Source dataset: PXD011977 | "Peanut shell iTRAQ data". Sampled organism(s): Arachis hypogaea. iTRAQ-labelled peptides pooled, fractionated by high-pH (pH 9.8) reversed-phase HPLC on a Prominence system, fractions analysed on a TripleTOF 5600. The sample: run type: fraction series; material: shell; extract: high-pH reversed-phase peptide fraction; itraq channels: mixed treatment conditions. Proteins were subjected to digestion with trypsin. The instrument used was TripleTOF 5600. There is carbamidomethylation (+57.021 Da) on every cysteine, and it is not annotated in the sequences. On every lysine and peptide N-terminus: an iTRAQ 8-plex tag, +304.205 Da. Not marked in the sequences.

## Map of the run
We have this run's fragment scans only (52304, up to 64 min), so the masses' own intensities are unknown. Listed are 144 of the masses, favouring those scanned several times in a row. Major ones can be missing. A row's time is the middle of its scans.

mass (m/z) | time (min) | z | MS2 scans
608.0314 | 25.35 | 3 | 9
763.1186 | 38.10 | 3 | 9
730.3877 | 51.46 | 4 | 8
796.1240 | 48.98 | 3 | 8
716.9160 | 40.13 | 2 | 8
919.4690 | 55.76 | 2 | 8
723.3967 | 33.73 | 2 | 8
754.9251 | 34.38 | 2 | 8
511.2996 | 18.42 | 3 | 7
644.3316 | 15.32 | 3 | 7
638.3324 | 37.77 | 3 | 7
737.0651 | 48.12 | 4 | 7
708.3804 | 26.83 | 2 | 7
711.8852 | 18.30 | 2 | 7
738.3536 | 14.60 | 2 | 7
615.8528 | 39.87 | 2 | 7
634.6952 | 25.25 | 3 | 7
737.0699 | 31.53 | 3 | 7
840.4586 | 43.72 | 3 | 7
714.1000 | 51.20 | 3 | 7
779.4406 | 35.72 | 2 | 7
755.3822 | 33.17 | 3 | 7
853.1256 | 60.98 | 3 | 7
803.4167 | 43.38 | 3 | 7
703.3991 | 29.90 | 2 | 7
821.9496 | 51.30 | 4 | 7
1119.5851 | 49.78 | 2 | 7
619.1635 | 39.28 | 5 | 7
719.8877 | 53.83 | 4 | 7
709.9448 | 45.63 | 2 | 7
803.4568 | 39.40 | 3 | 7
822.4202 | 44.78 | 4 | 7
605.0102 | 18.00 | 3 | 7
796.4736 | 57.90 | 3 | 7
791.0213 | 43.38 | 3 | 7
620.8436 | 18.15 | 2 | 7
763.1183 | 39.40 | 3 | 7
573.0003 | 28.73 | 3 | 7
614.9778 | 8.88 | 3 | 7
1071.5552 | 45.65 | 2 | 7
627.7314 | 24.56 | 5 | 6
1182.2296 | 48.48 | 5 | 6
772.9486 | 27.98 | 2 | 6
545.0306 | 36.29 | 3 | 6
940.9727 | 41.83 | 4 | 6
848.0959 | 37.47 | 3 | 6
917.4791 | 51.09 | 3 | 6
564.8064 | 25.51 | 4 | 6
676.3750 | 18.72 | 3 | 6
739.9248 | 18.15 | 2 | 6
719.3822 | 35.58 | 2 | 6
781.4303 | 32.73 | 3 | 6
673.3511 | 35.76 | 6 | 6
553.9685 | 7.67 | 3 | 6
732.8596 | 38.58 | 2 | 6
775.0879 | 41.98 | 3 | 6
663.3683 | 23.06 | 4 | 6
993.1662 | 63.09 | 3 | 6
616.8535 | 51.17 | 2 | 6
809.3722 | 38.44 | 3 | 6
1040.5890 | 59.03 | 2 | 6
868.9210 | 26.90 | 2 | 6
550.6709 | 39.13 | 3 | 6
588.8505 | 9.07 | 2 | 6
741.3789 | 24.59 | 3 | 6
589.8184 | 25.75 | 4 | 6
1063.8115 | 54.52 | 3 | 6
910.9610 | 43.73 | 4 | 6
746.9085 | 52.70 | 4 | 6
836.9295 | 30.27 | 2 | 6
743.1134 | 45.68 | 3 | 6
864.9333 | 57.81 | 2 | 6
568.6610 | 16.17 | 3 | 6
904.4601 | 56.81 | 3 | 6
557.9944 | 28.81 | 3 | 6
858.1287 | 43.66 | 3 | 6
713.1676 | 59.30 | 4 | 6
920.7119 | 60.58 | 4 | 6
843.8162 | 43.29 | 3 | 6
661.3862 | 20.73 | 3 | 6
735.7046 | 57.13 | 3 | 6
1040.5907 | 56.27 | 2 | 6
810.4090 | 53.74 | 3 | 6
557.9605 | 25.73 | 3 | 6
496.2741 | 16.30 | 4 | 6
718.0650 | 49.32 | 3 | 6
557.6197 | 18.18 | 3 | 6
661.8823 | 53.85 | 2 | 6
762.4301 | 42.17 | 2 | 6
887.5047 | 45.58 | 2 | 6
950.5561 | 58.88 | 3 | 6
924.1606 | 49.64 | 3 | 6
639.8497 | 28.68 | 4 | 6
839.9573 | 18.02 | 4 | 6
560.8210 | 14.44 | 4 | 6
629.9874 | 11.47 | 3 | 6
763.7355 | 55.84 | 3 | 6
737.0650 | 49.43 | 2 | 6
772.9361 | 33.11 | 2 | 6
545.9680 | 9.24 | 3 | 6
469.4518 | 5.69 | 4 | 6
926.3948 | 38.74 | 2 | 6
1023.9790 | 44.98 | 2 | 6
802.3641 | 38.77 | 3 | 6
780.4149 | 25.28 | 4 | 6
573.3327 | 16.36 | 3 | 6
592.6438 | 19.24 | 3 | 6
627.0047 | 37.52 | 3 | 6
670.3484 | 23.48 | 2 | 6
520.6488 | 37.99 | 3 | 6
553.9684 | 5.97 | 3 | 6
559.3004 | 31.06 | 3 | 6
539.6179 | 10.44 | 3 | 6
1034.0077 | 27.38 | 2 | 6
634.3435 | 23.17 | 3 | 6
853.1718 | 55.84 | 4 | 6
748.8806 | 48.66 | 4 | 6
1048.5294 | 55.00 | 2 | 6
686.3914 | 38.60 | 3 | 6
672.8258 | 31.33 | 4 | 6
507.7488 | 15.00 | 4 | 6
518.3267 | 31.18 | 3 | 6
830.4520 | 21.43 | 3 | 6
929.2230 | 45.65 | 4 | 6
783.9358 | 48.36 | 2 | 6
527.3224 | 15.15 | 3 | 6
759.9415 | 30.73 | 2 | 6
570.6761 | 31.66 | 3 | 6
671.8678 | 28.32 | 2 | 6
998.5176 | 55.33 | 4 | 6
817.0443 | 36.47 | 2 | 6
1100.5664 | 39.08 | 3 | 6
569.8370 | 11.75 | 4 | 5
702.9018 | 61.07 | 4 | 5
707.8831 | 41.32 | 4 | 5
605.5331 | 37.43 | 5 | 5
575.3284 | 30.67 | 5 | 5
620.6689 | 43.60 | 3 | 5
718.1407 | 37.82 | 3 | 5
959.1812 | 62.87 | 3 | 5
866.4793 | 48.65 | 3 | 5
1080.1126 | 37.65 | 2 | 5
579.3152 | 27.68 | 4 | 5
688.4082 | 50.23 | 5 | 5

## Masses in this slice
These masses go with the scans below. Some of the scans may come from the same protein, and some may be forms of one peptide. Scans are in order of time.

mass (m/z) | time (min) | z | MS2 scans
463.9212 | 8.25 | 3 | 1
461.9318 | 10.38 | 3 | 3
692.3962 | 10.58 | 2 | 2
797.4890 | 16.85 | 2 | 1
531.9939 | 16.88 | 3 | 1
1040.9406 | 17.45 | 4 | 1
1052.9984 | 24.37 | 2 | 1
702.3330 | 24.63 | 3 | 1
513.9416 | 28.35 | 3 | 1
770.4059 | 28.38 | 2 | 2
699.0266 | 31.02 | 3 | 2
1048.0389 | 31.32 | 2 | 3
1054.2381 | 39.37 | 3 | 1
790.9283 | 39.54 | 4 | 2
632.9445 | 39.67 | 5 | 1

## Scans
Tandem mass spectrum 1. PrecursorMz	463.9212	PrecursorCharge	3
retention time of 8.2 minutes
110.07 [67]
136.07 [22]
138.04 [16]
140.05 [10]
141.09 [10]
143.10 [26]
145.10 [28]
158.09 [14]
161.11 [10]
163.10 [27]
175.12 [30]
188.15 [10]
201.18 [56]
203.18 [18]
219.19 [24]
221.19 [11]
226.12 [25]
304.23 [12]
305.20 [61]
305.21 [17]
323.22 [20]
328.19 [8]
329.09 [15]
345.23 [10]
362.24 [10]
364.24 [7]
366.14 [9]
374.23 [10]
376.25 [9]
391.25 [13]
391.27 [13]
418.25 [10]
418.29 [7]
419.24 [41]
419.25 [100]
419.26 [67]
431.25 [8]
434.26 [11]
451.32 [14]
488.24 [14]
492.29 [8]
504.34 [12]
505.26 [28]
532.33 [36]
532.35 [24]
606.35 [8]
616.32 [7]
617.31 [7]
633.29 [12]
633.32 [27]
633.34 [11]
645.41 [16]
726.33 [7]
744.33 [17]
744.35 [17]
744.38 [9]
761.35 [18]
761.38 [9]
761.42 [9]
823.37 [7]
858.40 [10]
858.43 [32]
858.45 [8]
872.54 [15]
First choice: NLPQQCGLR
Assignment confidence: firm, 99%
Peak labels:
| m/z | ion |
|---|---|
| 158.09 | y1-NH3+ |
| 175.12 | y1+ |
| 345.23 | y3+ |
| 391.27 | a1+ |
| 419.25 | b1+ |
| 504.34 | a2+ |
| 505.26 | y4+ |
| 633.32 | y5+ |
| 744.35 | y6-NH3+ |
| 761.38 | y6+ |
| 858.43 | y7+ |

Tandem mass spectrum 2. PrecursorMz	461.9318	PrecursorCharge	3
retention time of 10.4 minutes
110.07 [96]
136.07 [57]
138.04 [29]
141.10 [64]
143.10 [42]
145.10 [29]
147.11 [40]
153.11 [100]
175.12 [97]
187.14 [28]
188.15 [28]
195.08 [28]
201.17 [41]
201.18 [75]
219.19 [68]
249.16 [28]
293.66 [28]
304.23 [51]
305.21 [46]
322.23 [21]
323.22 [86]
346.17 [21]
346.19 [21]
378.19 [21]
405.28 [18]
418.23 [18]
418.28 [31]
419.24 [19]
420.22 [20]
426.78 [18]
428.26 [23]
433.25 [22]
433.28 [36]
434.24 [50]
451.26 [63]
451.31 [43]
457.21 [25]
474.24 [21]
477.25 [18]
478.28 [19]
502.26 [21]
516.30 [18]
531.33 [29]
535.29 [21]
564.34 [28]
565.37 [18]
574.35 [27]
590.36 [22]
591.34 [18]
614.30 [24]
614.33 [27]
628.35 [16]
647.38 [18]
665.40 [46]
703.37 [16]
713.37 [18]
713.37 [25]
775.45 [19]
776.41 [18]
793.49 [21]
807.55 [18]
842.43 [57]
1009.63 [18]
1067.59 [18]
First choice: QTGQTIYIR
Assignment confidence: firm, 99%
Peak labels:
| m/z | ion |
|---|---|
| 136.07 | immonium Y |
| 175.12 | y1+ |
| 405.28 | a1+ |
| 433.25 | y3-H2O+ |
| 433.28 | b1+ |
| 434.24 | y3-NH3+ |
| 451.26 | y3+ |
| 564.34 | y4+ |
| 591.34 | b3+ |
| 647.38 | y5-H2O+ |
| 665.40 | y5+ |
| 775.45 | y6-H2O+ |

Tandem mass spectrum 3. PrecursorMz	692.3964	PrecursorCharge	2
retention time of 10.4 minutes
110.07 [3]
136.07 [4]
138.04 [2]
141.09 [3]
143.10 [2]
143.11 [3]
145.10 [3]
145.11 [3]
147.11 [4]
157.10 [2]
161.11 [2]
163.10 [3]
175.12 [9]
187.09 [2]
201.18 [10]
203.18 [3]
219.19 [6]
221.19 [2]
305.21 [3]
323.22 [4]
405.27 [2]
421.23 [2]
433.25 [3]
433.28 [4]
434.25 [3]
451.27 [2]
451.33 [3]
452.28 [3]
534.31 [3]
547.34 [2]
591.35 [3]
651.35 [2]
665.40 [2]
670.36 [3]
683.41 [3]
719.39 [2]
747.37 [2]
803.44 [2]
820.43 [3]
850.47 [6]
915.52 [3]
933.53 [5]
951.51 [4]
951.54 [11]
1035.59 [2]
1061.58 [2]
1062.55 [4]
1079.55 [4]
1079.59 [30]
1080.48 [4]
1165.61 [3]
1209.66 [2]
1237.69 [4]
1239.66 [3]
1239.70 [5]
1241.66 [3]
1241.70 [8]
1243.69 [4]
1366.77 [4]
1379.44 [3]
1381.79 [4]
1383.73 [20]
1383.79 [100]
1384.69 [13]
Same neutral mass as scan 2, in a different charge state and at about the same time. Recurring here: that scan's b1+, b3+, y1+, y3+ and y5+.
First choice: QTGQTIYIR
Assignment confidence: firm, 99%
Peak labels:
| m/z | ion |
|---|---|
| 136.07 | immonium Y |
| 175.12 | y1+ |
| 305.21 | tag ion |
| 433.25 | y3-H2O+ |
| 433.28 | b1+ |
| 451.27 | y3+ |
| 534.31 | b2+ |
| 591.35 | b3+ |
| 665.40 | y5+ |
| 719.39 | b4+ |
| 803.44 | b5-NH3+ |
| 850.47 | y7+ |
| 915.52 | b6-H2O+ |
| 933.53 | b6+ |
| 951.54 | y8+ |
| 1079.59 | b7-NH3+ |
| 1209.66 | b8+ |
| 1383.79 | parent+ |

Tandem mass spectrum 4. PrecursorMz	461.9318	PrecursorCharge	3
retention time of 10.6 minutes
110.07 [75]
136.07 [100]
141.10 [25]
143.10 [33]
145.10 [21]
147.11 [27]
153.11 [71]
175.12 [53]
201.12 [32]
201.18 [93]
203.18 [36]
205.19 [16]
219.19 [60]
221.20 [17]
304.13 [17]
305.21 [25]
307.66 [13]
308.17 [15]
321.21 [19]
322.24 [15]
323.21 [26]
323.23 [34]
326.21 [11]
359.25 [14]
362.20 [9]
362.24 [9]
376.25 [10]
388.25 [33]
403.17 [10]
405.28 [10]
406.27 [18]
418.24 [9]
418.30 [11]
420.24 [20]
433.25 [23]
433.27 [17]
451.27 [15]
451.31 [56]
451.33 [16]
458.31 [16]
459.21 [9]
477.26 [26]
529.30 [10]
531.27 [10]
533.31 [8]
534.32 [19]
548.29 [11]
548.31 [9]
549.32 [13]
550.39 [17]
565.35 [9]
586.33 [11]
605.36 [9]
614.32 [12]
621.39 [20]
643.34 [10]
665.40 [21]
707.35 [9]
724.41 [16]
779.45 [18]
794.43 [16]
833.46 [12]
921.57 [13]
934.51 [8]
The same precursor as scan 2 and at about the same time. Shared peaks include scan 2's b1+, y1+, y3+ and y5+.
First choice: QTGQTIYIR
Assignment confidence: fair, 75%
Could also be: TQAGTYVIAR (speculative, 5%)
More than one sequence is compatible with the scan.
Peak labels (top candidate):
| m/z | ion |
|---|---|
| 136.07 | immonium Y |
| 175.12 | y1+ |
| 305.21 | tag ion |
| 405.28 | a1+ |
| 433.25 | y3-H2O+ |
| 433.27 | b1+ |
| 451.27 | y3+ |
| 534.32 | b2+ |
| 665.40 | y5+ |
| 833.46 | y7-NH3+ |
| 934.51 | y8-NH3+ |

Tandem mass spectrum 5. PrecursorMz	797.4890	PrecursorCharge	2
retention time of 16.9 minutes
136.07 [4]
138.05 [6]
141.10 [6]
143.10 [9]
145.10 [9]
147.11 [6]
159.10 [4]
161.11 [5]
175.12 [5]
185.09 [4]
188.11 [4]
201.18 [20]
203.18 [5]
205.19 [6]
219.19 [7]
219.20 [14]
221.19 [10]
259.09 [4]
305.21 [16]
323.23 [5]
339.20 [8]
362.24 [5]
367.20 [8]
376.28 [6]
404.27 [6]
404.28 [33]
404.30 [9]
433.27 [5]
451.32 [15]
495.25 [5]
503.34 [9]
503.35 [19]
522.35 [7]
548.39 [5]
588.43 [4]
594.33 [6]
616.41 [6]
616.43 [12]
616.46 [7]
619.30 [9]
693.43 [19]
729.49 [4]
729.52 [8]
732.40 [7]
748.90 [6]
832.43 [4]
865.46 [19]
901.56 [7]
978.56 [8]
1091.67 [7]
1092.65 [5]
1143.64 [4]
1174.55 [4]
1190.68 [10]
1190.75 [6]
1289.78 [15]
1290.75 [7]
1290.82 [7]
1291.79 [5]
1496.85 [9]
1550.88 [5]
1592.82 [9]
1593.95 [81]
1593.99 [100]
First choice: VVILGDGNAK
Assignment confidence: firm, 99%
Peak labels:
| m/z | ion |
|---|---|
| 305.21 | tag ion |
| 376.28 | a1+ |
| 404.28 | b1+ |
| 451.32 | y1+ |
| 503.35 | b2+ |
| 522.35 | y2+ |
| 588.43 | a3+ |
| 616.43 | b3+ |
| 693.43 | y4+ |
| 729.52 | b4+ |
| 865.46 | y6+ |
| 901.56 | b6+ |
| 978.56 | y7+ |
| 1593.99 | parent+ |

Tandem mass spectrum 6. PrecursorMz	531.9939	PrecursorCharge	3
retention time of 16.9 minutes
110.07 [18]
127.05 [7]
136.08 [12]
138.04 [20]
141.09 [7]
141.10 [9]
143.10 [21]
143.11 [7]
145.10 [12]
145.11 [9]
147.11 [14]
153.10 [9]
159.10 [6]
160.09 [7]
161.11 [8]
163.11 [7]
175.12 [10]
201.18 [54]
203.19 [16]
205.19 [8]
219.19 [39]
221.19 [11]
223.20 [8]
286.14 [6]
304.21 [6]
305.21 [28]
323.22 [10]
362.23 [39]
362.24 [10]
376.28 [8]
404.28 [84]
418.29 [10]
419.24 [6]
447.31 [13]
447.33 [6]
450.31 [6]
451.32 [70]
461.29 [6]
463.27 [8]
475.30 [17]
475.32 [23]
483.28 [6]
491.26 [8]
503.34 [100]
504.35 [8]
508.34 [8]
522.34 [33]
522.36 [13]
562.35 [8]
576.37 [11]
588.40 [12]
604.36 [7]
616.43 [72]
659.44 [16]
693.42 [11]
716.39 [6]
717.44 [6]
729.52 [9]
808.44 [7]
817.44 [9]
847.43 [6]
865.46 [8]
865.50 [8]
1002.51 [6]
The same neutral mass as scan 5, at another charge and at about the same time. The peaks in common include scan 5's b1+, b2+, b3+, b4+, y1+, y4+ and y6+.
First choice: VVILGDGNAK
Assignment confidence: firm, 99%
Peak labels:
| m/z | ion |
|---|---|
| 286.14 | LGD internal |
| 305.21 | tag ion |
| 404.28 | b1+ |
| 451.32 | y1+ |
| 503.34 | b2+ |
| 616.43 | b3+ |
| 693.42 | y4+ |
| 729.52 | b4+ |
| 808.44 | y5+ |
| 865.46 | y6+ |

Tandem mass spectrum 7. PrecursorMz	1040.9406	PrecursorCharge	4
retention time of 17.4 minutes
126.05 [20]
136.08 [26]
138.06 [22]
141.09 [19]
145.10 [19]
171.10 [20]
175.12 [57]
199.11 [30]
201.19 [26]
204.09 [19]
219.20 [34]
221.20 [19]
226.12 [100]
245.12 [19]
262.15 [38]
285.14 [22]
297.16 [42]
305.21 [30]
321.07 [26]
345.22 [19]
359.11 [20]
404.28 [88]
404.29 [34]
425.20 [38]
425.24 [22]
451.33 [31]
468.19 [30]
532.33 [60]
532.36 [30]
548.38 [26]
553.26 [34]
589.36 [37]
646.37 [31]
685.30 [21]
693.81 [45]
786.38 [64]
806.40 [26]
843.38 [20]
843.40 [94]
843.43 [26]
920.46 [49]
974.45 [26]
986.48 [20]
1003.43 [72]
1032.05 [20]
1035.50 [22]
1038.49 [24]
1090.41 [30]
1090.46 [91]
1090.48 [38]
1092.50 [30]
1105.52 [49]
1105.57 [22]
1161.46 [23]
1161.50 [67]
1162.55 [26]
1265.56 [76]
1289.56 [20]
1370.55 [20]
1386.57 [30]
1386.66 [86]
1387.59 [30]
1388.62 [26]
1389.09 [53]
First choice: VQGGCNNACPVFHSNEYCCTDPQASCGPTYYSR
Assignment confidence: firm, 99%
Peak labels:
| m/z | ion |
|---|---|
| 136.08 | immonium Y |
| 175.12 | y1+ |
| 226.12 | PQ internal |
| 245.12 | y2-NH3+ |
| 262.15 | y2+ |
| 305.21 | tag ion |
| 321.07 | CC internal |
| 404.28 | b1+ |
| 532.33 | b2+ |
| 589.36 | b3+ |
| 646.37 | b4+ |
| 685.30 | y12-NH3++ |
| 693.81 | y12++ |
| 786.38 | y6+ |
| 806.40 | b5+ |
| 843.40 | y7+ |
| 920.46 | b6+ |
| 1003.43 | y8+ |
| 1038.49 | b16++ |
| 1090.46 | y9+ |
| 1105.52 | b8+ |
| 1161.50 | y10+ |
| 1265.56 | b9+ |
| 1289.56 | y11+ |

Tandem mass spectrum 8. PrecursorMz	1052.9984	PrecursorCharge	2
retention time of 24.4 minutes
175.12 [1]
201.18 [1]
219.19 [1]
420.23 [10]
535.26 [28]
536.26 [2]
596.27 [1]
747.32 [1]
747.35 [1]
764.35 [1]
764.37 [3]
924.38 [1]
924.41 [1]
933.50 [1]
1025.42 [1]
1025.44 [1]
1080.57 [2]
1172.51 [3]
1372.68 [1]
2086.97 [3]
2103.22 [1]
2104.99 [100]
First choice: DDPTSLFTCPAGSNYR
Assignment confidence: firm, 99%
Peak labels:
| m/z | ion |
|---|---|
| 175.12 | y1+ |
| 420.23 | b1+ |
| 535.26 | b2+ |
| 596.27 | y5+ |
| 747.35 | y7-NH3+ |
| 764.37 | y7+ |
| 924.41 | y8+ |
| 933.50 | b6+ |
| 1025.44 | y9+ |
| 1172.51 | y10+ |
| 2104.99 | parent+ |

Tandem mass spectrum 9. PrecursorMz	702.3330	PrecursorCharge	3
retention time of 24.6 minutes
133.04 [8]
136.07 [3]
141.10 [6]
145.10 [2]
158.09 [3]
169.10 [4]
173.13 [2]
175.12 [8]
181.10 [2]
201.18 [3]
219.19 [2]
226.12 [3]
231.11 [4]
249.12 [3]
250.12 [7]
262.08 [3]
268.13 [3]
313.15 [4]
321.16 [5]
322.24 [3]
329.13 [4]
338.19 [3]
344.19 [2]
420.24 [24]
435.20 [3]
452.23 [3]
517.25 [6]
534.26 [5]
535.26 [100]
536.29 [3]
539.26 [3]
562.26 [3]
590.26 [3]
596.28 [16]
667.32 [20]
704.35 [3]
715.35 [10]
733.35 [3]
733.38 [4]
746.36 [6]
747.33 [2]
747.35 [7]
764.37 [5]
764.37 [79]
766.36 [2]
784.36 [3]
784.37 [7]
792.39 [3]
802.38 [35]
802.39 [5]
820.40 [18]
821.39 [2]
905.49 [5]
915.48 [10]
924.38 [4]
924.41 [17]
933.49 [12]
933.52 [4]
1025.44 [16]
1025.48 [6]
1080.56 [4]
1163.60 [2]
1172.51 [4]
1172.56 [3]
The same neutral mass as scan 8, in a different charge state and at about the same time. The peaks in common include that scan's b2+, b6+, y1+, y5+, y7+, y8+, y9+ and y10+.
First choice: DDPTSLFTCPAGSNYR
Assignment confidence: firm, 99%
Peak labels:
| m/z | ion |
|---|---|
| 136.07 | immonium Y |
| 141.10 | PA-CO internal |
| 158.09 | y1-NH3+ |
| 169.10 | PA internal |
| 175.12 | y1+ |
| 226.12 | PAG internal |
| 231.11 | FT-H2O internal |
| 249.12 | FT internal |
| 262.08 | TC internal |
| 313.15 | PAGS internal |
| 321.16 | y2-NH3+ |
| 329.13 | CPA internal |
| 338.19 | y2+ |
| 420.24 | b1+ |
| 435.20 | y3-NH3+ |
| 452.23 | y3+ |
| 517.25 | b2-H2O+ |
| 535.26 | b2+ |
| 539.26 | y4+ |
| 590.26 | PAGSNY internal |
| 596.28 | y5+ |
| 667.32 | y6+ |
| 715.35 | b4-H2O+ |
| 733.38 | b4+ |
| 746.36 | y7-H2O+ |
| 747.35 | y7-NH3+ |
| 764.37 | y7+ |
| 802.39 | b5-H2O+ |
| 820.40 | b5+ |
| 905.49 | a6+ |
| 915.48 | b6-H2O+ |
| 924.41 | y8+ |
| 933.49 | b6+ |
| 1025.44 | y9+ |
| 1080.56 | b7+ |
| 1163.60 | b8-H2O+ |
| 1172.51 | y10+ |

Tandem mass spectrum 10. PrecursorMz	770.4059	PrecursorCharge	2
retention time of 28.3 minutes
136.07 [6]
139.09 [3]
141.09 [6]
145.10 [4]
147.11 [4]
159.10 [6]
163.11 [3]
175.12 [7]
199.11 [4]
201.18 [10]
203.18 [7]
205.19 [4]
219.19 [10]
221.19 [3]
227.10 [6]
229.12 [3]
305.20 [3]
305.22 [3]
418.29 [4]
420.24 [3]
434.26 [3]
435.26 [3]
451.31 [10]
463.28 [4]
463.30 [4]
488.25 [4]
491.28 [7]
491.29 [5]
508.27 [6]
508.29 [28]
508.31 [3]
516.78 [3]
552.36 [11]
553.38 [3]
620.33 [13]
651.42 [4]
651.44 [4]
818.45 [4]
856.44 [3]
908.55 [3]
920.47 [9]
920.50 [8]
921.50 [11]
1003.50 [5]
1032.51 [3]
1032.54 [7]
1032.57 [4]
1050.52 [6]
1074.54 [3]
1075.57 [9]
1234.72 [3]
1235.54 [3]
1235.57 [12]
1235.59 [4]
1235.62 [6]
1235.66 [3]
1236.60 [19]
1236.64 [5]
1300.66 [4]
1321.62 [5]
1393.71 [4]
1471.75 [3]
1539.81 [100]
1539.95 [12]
First choice: WEPTVDGYLR
Assignment confidence: good, 90%
Peak labels:
| m/z | ion |
|---|---|
| 136.07 | immonium Y |
| 463.30 | a1+ |
| 491.29 | b1+ |
| 508.29 | y4+ |
| 620.33 | b2+ |
| 818.45 | b4+ |
| 920.47 | y8+ |
| 1032.51 | y9-NH3+ |
| 1032.54 | b6+ |
| 1539.81 | parent+ |

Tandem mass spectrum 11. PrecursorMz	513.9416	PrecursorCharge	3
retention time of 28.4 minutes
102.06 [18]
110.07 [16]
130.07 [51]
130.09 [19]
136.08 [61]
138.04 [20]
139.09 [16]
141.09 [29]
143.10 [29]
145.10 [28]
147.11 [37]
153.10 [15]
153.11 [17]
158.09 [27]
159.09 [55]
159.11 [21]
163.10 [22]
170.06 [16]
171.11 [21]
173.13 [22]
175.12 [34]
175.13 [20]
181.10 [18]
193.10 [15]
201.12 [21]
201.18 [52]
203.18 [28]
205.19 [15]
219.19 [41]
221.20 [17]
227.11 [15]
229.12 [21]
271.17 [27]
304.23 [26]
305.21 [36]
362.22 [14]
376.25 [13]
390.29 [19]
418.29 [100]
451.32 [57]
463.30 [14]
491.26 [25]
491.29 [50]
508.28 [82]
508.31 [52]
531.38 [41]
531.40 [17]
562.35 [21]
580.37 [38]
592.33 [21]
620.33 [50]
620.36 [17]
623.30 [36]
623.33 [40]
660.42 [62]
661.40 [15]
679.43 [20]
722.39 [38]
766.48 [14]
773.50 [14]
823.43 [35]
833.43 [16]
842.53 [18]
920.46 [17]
The same neutral mass as scan 10, in a different charge state and at about the same time. The peaks in common include scan 10's b1+, b2+ and y4+.
First choice: WEPTVDGYLR
Assignment confidence: firm, 99%
Peak labels:
| m/z | ion |
|---|---|
| 102.06 | immonium E |
| 136.08 | immonium Y |
| 158.09 | y1-NH3+ |
| 159.09 | immonium W |
| 175.12 | y1+ |
| 271.17 | y2-NH3+ |
| 305.21 | tag ion |
| 463.30 | a1+ |
| 491.26 | y4-NH3+ |
| 491.29 | b1+ |
| 508.28 | y4+ |
| 592.33 | a2+ |
| 620.33 | b2+ |
| 623.30 | y5+ |
| 722.39 | y6+ |
| 823.43 | y7+ |

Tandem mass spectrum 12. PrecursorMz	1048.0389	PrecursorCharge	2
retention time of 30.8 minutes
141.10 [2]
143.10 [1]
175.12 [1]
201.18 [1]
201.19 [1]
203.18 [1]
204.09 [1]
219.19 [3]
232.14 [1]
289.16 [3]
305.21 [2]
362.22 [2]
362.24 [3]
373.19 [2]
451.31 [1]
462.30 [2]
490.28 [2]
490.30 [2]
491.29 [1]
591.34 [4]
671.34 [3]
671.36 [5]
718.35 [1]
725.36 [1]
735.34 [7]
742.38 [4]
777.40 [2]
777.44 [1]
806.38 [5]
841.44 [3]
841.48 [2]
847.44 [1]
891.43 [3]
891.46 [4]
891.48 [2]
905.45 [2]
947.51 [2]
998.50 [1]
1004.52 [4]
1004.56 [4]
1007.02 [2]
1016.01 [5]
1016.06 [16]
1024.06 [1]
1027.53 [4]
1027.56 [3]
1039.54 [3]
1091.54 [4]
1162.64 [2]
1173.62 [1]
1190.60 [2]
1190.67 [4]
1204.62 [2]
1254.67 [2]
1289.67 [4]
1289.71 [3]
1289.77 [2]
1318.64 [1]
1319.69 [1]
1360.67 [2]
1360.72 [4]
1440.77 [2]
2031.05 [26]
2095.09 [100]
First choice: GQTWNLWVAPGTTM(+15.99)GR
Assignment confidence: tentative, 50%
Could also be: GQTWNIWVAPGTTM(+15.99)GR (tentative, 50%)
The I/L forms fit the peaks equally well.
Peak labels (top candidate):
| m/z | ion |
|---|---|
| 175.12 | y1+ |
| 232.14 | y2+ |
| 362.24 | b1+ |
| 462.30 | a2+ |
| 490.30 | b2+ |
| 591.34 | b3+ |
| 735.34 | y7+ |
| 742.38 | y8-CH4SO+ |
| 806.38 | y8+ |
| 891.46 | b5+ |
| 905.45 | y9+ |
| 1004.56 | b6+ |
| 1039.54 | parent-NH3++ |
| 1091.54 | y10+ |
| 1173.62 | b7-NH3+ |
| 1204.62 | y11+ |
| 1254.67 | y12-CH4SO+ |
| 1289.71 | b8+ |
| 1318.64 | y12+ |
| 1360.72 | b9+ |
| 1440.77 | b10-NH3+ |
| 2095.09 | parent+ |

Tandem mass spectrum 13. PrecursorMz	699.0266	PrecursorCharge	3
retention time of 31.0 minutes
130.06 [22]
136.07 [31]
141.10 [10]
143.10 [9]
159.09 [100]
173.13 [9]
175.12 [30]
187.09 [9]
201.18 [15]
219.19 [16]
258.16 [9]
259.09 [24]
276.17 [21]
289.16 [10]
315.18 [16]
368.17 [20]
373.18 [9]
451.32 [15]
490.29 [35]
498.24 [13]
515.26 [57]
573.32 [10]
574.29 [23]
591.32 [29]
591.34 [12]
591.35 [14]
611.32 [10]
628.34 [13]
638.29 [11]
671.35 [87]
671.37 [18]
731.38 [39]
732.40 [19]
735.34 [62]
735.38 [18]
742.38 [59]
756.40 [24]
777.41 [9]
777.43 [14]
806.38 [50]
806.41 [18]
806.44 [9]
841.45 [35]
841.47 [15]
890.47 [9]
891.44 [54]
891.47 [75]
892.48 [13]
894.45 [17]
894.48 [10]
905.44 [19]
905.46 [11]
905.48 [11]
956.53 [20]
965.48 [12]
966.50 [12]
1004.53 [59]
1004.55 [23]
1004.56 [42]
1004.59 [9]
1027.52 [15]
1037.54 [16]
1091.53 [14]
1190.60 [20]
First choice: GQTWNLWVAPGTTM(+15.99)GR
Assignment confidence: tentative, 50%
Could also be: GQTWNIWVAPGTTM(+15.99)GR (tentative, 50%)
The I/L forms fit the peaks equally well.
Peak labels (top candidate):
| m/z | ion |
|---|---|
| 159.09 | immonium W |
| 175.12 | y1+ |
| 315.18 | y3-CH4SO+ |
| 368.17 | y7++ |
| 490.29 | b2+ |
| 515.26 | TWNL internal |
| 573.32 | b3-H2O+ |
| 574.29 | y6-CH4SO+ |
| 591.34 | b3+ |
| 638.29 | y6+ |
| 671.35 | y7-CH4SO+ |
| 735.34 | y7+ |
| 742.38 | y8-CH4SO+ |
| 777.43 | b4+ |
| 806.38 | y8+ |
| 841.45 | y9-CH4SO+ |
| 891.47 | b5+ |
| 905.44 | y9+ |
| 1004.55 | b6+ |
| 1091.53 | y10+ |

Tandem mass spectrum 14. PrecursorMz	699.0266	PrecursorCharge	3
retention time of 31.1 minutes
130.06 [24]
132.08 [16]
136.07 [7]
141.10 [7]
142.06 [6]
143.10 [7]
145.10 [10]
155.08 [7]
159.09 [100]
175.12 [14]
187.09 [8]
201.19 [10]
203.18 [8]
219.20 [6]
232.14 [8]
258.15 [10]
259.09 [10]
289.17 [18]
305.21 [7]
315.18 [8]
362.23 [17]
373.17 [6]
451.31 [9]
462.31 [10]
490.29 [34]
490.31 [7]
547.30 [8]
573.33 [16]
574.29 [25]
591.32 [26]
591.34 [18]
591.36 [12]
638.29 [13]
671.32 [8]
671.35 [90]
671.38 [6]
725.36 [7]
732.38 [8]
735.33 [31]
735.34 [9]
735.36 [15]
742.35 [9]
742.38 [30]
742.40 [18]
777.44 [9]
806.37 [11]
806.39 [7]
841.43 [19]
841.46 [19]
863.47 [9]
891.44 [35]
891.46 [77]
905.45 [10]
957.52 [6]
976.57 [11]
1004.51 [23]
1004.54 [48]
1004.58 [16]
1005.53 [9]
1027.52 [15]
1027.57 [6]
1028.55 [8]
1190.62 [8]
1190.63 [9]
First choice: GQTWNLWVAPGTTM(+15.99)GR
Assignment confidence: tentative, 50%
Could also be: GQTWNIWVAPGTTM(+15.99)GR (tentative, 50%)
The I/L forms fit the peaks equally well.
Peak labels (top candidate):
| m/z | ion |
|---|---|
| 159.09 | immonium W |
| 175.12 | y1+ |
| 232.14 | y2+ |
| 305.21 | tag ion |
| 315.18 | y3-CH4SO+ |
| 362.23 | b1+ |
| 462.31 | a2+ |
| 490.29 | b2+ |
| 573.33 | b3-H2O+ |
| 591.34 | b3+ |
| 638.29 | y6+ |
| 671.35 | y7-CH4SO+ |
| 735.34 | y7+ |
| 806.39 | y8+ |
| 891.46 | b5+ |
| 905.45 | y9+ |
| 1004.54 | b6+ |
| 1190.63 | b7+ |

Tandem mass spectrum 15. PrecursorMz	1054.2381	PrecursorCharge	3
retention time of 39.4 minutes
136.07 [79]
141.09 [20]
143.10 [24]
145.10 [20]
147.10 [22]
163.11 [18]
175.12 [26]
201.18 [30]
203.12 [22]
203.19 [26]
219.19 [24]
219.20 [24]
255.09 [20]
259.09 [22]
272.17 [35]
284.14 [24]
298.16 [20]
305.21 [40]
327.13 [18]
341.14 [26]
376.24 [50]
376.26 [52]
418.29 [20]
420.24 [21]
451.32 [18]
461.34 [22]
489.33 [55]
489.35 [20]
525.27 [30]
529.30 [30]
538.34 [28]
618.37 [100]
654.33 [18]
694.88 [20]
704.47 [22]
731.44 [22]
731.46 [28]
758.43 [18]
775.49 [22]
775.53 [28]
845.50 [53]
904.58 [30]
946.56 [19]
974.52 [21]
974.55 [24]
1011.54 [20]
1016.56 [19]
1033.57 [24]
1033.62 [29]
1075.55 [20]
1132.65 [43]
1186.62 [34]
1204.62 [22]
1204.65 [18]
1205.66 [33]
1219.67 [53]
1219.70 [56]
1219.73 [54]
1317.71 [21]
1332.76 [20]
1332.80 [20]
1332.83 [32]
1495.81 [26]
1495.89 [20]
First choice: ALELNETELAGGYYLSVEEAKPR
Assignment confidence: firm, 98%
Peak labels:
| m/z | ion |
|---|---|
| 175.12 | y1+ |
| 272.17 | y2+ |
| 305.21 | tag ion |
| 461.34 | a2+ |
| 489.33 | b2+ |
| 618.37 | b3+ |
| 704.47 | y3+ |
| 731.46 | b4+ |
| 845.50 | b5+ |
| 974.55 | b6+ |
| 1016.56 | y6-NH3+ |
| 1132.65 | y7+ |
| 1186.62 | b8-H2O+ |
| 1204.62 | b8+ |
| 1219.70 | y8+ |
| 1317.71 | b9+ |
| 1332.80 | y9+ |

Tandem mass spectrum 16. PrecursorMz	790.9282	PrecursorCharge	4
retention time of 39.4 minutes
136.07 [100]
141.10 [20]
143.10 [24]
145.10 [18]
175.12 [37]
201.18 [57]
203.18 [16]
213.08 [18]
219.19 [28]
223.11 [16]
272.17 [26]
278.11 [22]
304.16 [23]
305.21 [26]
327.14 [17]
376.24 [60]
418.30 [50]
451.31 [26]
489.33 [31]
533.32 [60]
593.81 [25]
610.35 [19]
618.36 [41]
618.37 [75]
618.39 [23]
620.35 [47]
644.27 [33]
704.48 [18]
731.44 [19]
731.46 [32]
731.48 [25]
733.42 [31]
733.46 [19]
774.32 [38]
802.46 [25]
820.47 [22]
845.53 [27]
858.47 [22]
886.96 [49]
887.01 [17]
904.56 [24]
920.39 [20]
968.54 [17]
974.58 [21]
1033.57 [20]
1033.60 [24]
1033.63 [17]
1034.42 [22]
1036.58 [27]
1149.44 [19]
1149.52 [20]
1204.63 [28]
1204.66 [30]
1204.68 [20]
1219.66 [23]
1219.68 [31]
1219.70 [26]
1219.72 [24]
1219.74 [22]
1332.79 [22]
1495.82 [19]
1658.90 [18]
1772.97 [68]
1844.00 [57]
Same neutral mass as scan 15, in a different charge state and at about the same time. Recurring here: scan 15's b3+, b4+, b8+, y1+, y2+, y3+, y8+ and y9+.
First choice: ALELNETELAGGYYLSVEEAKPR
Assignment confidence: firm, 99%
Peak labels:
| m/z | ion |
|---|---|
| 136.07 | immonium Y |
| 175.12 | y1+ |
| 272.17 | y2+ |
| 278.11 | GGY internal |
| 305.21 | tag ion |
| 376.24 | b1+ |
| 489.33 | b2+ |
| 610.35 | y8++ |
| 618.37 | b3+ |
| 704.48 | y3+ |
| 731.46 | b4+ |
| 858.47 | y12++ |
| 886.96 | y13++ |
| 904.56 | y5+ |
| 1033.60 | y6+ |
| 1204.63 | b8+ |
| 1219.70 | y8+ |
| 1332.79 | y9+ |
| 1495.82 | y10+ |
| 1658.90 | y11+ |
| 1772.97 | y13+ |
| 1844.00 | y14+ |

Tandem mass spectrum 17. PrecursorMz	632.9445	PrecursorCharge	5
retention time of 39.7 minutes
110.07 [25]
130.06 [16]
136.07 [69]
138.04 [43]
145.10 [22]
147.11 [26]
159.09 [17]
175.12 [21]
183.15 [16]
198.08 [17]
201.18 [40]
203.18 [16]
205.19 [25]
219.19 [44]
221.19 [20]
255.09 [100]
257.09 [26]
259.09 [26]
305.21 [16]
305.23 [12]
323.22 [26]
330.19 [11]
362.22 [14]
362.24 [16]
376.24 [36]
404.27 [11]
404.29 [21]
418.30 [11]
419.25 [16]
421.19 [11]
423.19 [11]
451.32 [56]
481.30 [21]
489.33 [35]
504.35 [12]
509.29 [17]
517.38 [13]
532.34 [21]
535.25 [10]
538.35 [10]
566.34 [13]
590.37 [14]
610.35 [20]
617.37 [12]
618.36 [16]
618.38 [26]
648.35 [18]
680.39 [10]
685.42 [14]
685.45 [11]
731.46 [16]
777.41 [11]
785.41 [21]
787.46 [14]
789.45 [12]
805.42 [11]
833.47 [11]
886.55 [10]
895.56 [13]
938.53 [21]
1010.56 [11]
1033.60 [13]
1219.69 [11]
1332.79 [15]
The same neutral mass as scan 16, at another charge and at about the same time. The peaks in common include scan 16's b2+, b3+, b4+, y1+, y6+, y8+, y8++ and y9+.
First choice: ALELNETELAGGYYLSVEEAKPR
Assignment confidence: good, 90%
Peak labels:
| m/z | ion |
|---|---|
| 136.07 | immonium Y |
| 175.12 | y1+ |
| 489.33 | b2+ |
| 590.37 | a3+ |
| 610.35 | y8++ |
| 618.38 | b3+ |
| 731.46 | b4+ |
| 886.55 | y5-H2O+ |
| 1033.60 | y6+ |
| 1219.69 | y8+ |
| 1332.79 | y9+ |

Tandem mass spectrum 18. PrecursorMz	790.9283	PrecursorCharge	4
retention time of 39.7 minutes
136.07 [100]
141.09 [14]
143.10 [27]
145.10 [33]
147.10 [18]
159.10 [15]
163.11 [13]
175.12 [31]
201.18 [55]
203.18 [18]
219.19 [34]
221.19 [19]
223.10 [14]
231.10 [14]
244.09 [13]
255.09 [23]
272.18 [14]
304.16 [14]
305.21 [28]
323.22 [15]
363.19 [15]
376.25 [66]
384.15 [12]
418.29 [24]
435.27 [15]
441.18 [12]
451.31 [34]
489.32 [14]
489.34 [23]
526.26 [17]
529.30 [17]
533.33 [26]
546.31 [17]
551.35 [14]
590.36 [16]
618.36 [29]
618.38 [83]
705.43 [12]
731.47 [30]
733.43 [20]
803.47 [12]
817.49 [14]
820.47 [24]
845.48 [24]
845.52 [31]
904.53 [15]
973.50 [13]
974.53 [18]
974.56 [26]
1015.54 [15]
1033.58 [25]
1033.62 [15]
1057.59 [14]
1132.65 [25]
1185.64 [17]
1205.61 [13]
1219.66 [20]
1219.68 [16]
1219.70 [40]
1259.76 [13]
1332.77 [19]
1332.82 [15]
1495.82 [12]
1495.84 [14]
Same precursor as scan 16 and at about the same time. Shared peaks include that scan's b3+, b4+, y1+, y2+, y6+, y8+, y9+ and y10+.
First choice: ALELNETELAGGYYLSVEEAKPR
Assignment confidence: firm, 99%
Peak labels:
| m/z | ion |
|---|---|
| 136.07 | immonium Y |
| 175.12 | y1+ |
| 272.18 | y2+ |
| 305.21 | tag ion |
| 376.25 | b1+ |
| 489.34 | b2+ |
| 618.38 | b3+ |
| 731.47 | b4+ |
| 845.52 | b5+ |
| 974.53 | b6+ |
| 1033.58 | y6+ |
| 1057.59 | b7-H2O+ |
| 1132.65 | y7+ |
| 1219.70 | y8+ |
| 1332.77 | y9+ |
| 1495.84 | y10+ |

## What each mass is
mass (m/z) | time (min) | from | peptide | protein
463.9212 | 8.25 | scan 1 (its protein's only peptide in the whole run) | NLPQQCGLR | Conglutin-7 (Q6PSU2) (rests on one peptide)
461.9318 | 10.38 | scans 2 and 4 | QTGQTIYIR | a variant or close relative of RRM domain-containing protein (A0A445E3H0)
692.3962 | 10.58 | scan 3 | QTGQTIYIR | a variant or close relative of RRM domain-containing protein (A0A445E3H0)
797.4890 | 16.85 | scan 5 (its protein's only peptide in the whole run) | VVILGDGNAK | NmrA-like domain-containing protein (A0A445CEB3) (rests on one peptide)
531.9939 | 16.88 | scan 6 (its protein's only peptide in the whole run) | VVILGDGNAK | NmrA-like domain-containing protein (A0A445CEB3) (rests on one peptide)
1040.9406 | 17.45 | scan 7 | VQGGCNNACPVFHSNEYCCTDPQASCGPTYYSR | Thaumatin-like protein (A0A444Z8U9)
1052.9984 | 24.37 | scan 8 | DDPTSLFTCPAGSNYR | Thaumatin-like protein (A0A444Z8U9)
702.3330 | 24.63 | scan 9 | DDPTSLFTCPAGSNYR | Thaumatin-like protein (A0A444Z8U9)
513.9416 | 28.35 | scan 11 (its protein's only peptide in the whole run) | WEPTVDGYLR | heme oxygenase (biliverdin-producing) (A0A445DIZ5) (rests on one peptide)
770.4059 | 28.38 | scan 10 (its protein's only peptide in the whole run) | WEPTVDGYLR | heme oxygenase (biliverdin-producing) (A0A445DIZ5) (rests on one peptide)
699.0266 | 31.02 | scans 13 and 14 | GQTWNLWVAPGTTM(+15.99)GR (I or L uncertain) | Thaumatin-like protein (A0A444Z8U9)
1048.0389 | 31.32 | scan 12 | GQTWNLWVAPGTTM(+15.99)GR (I or L uncertain) | Thaumatin-like protein (A0A444Z8U9)
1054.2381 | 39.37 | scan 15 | ALELNETELAGGYYLSVEEAKPR | RRM domain-containing protein (A0A445E3H0)
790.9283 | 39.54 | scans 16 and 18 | ALELNETELAGGYYLSVEEAKPR | RRM domain-containing protein (A0A445E3H0)
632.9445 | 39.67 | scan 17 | ALELNETELAGGYYLSVEEAKPR | RRM domain-containing protein (A0A445E3H0)

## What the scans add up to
- Scans 2, 3, 15, 16, 17 and 18: 2 peptides of RRM domain-containing protein (Ahy_A03g016500, A0A445E3H0) or of its close relatives. Scan 4 may belong here too.
- Scans 7, 8, 9, 12, 13 and 14: 3 peptides of Thaumatin-like protein (Ahy_B05g078971, A0A444Z8U9). These scans cover residues 272-287, 379-411 and 426-441 of its 463 residues.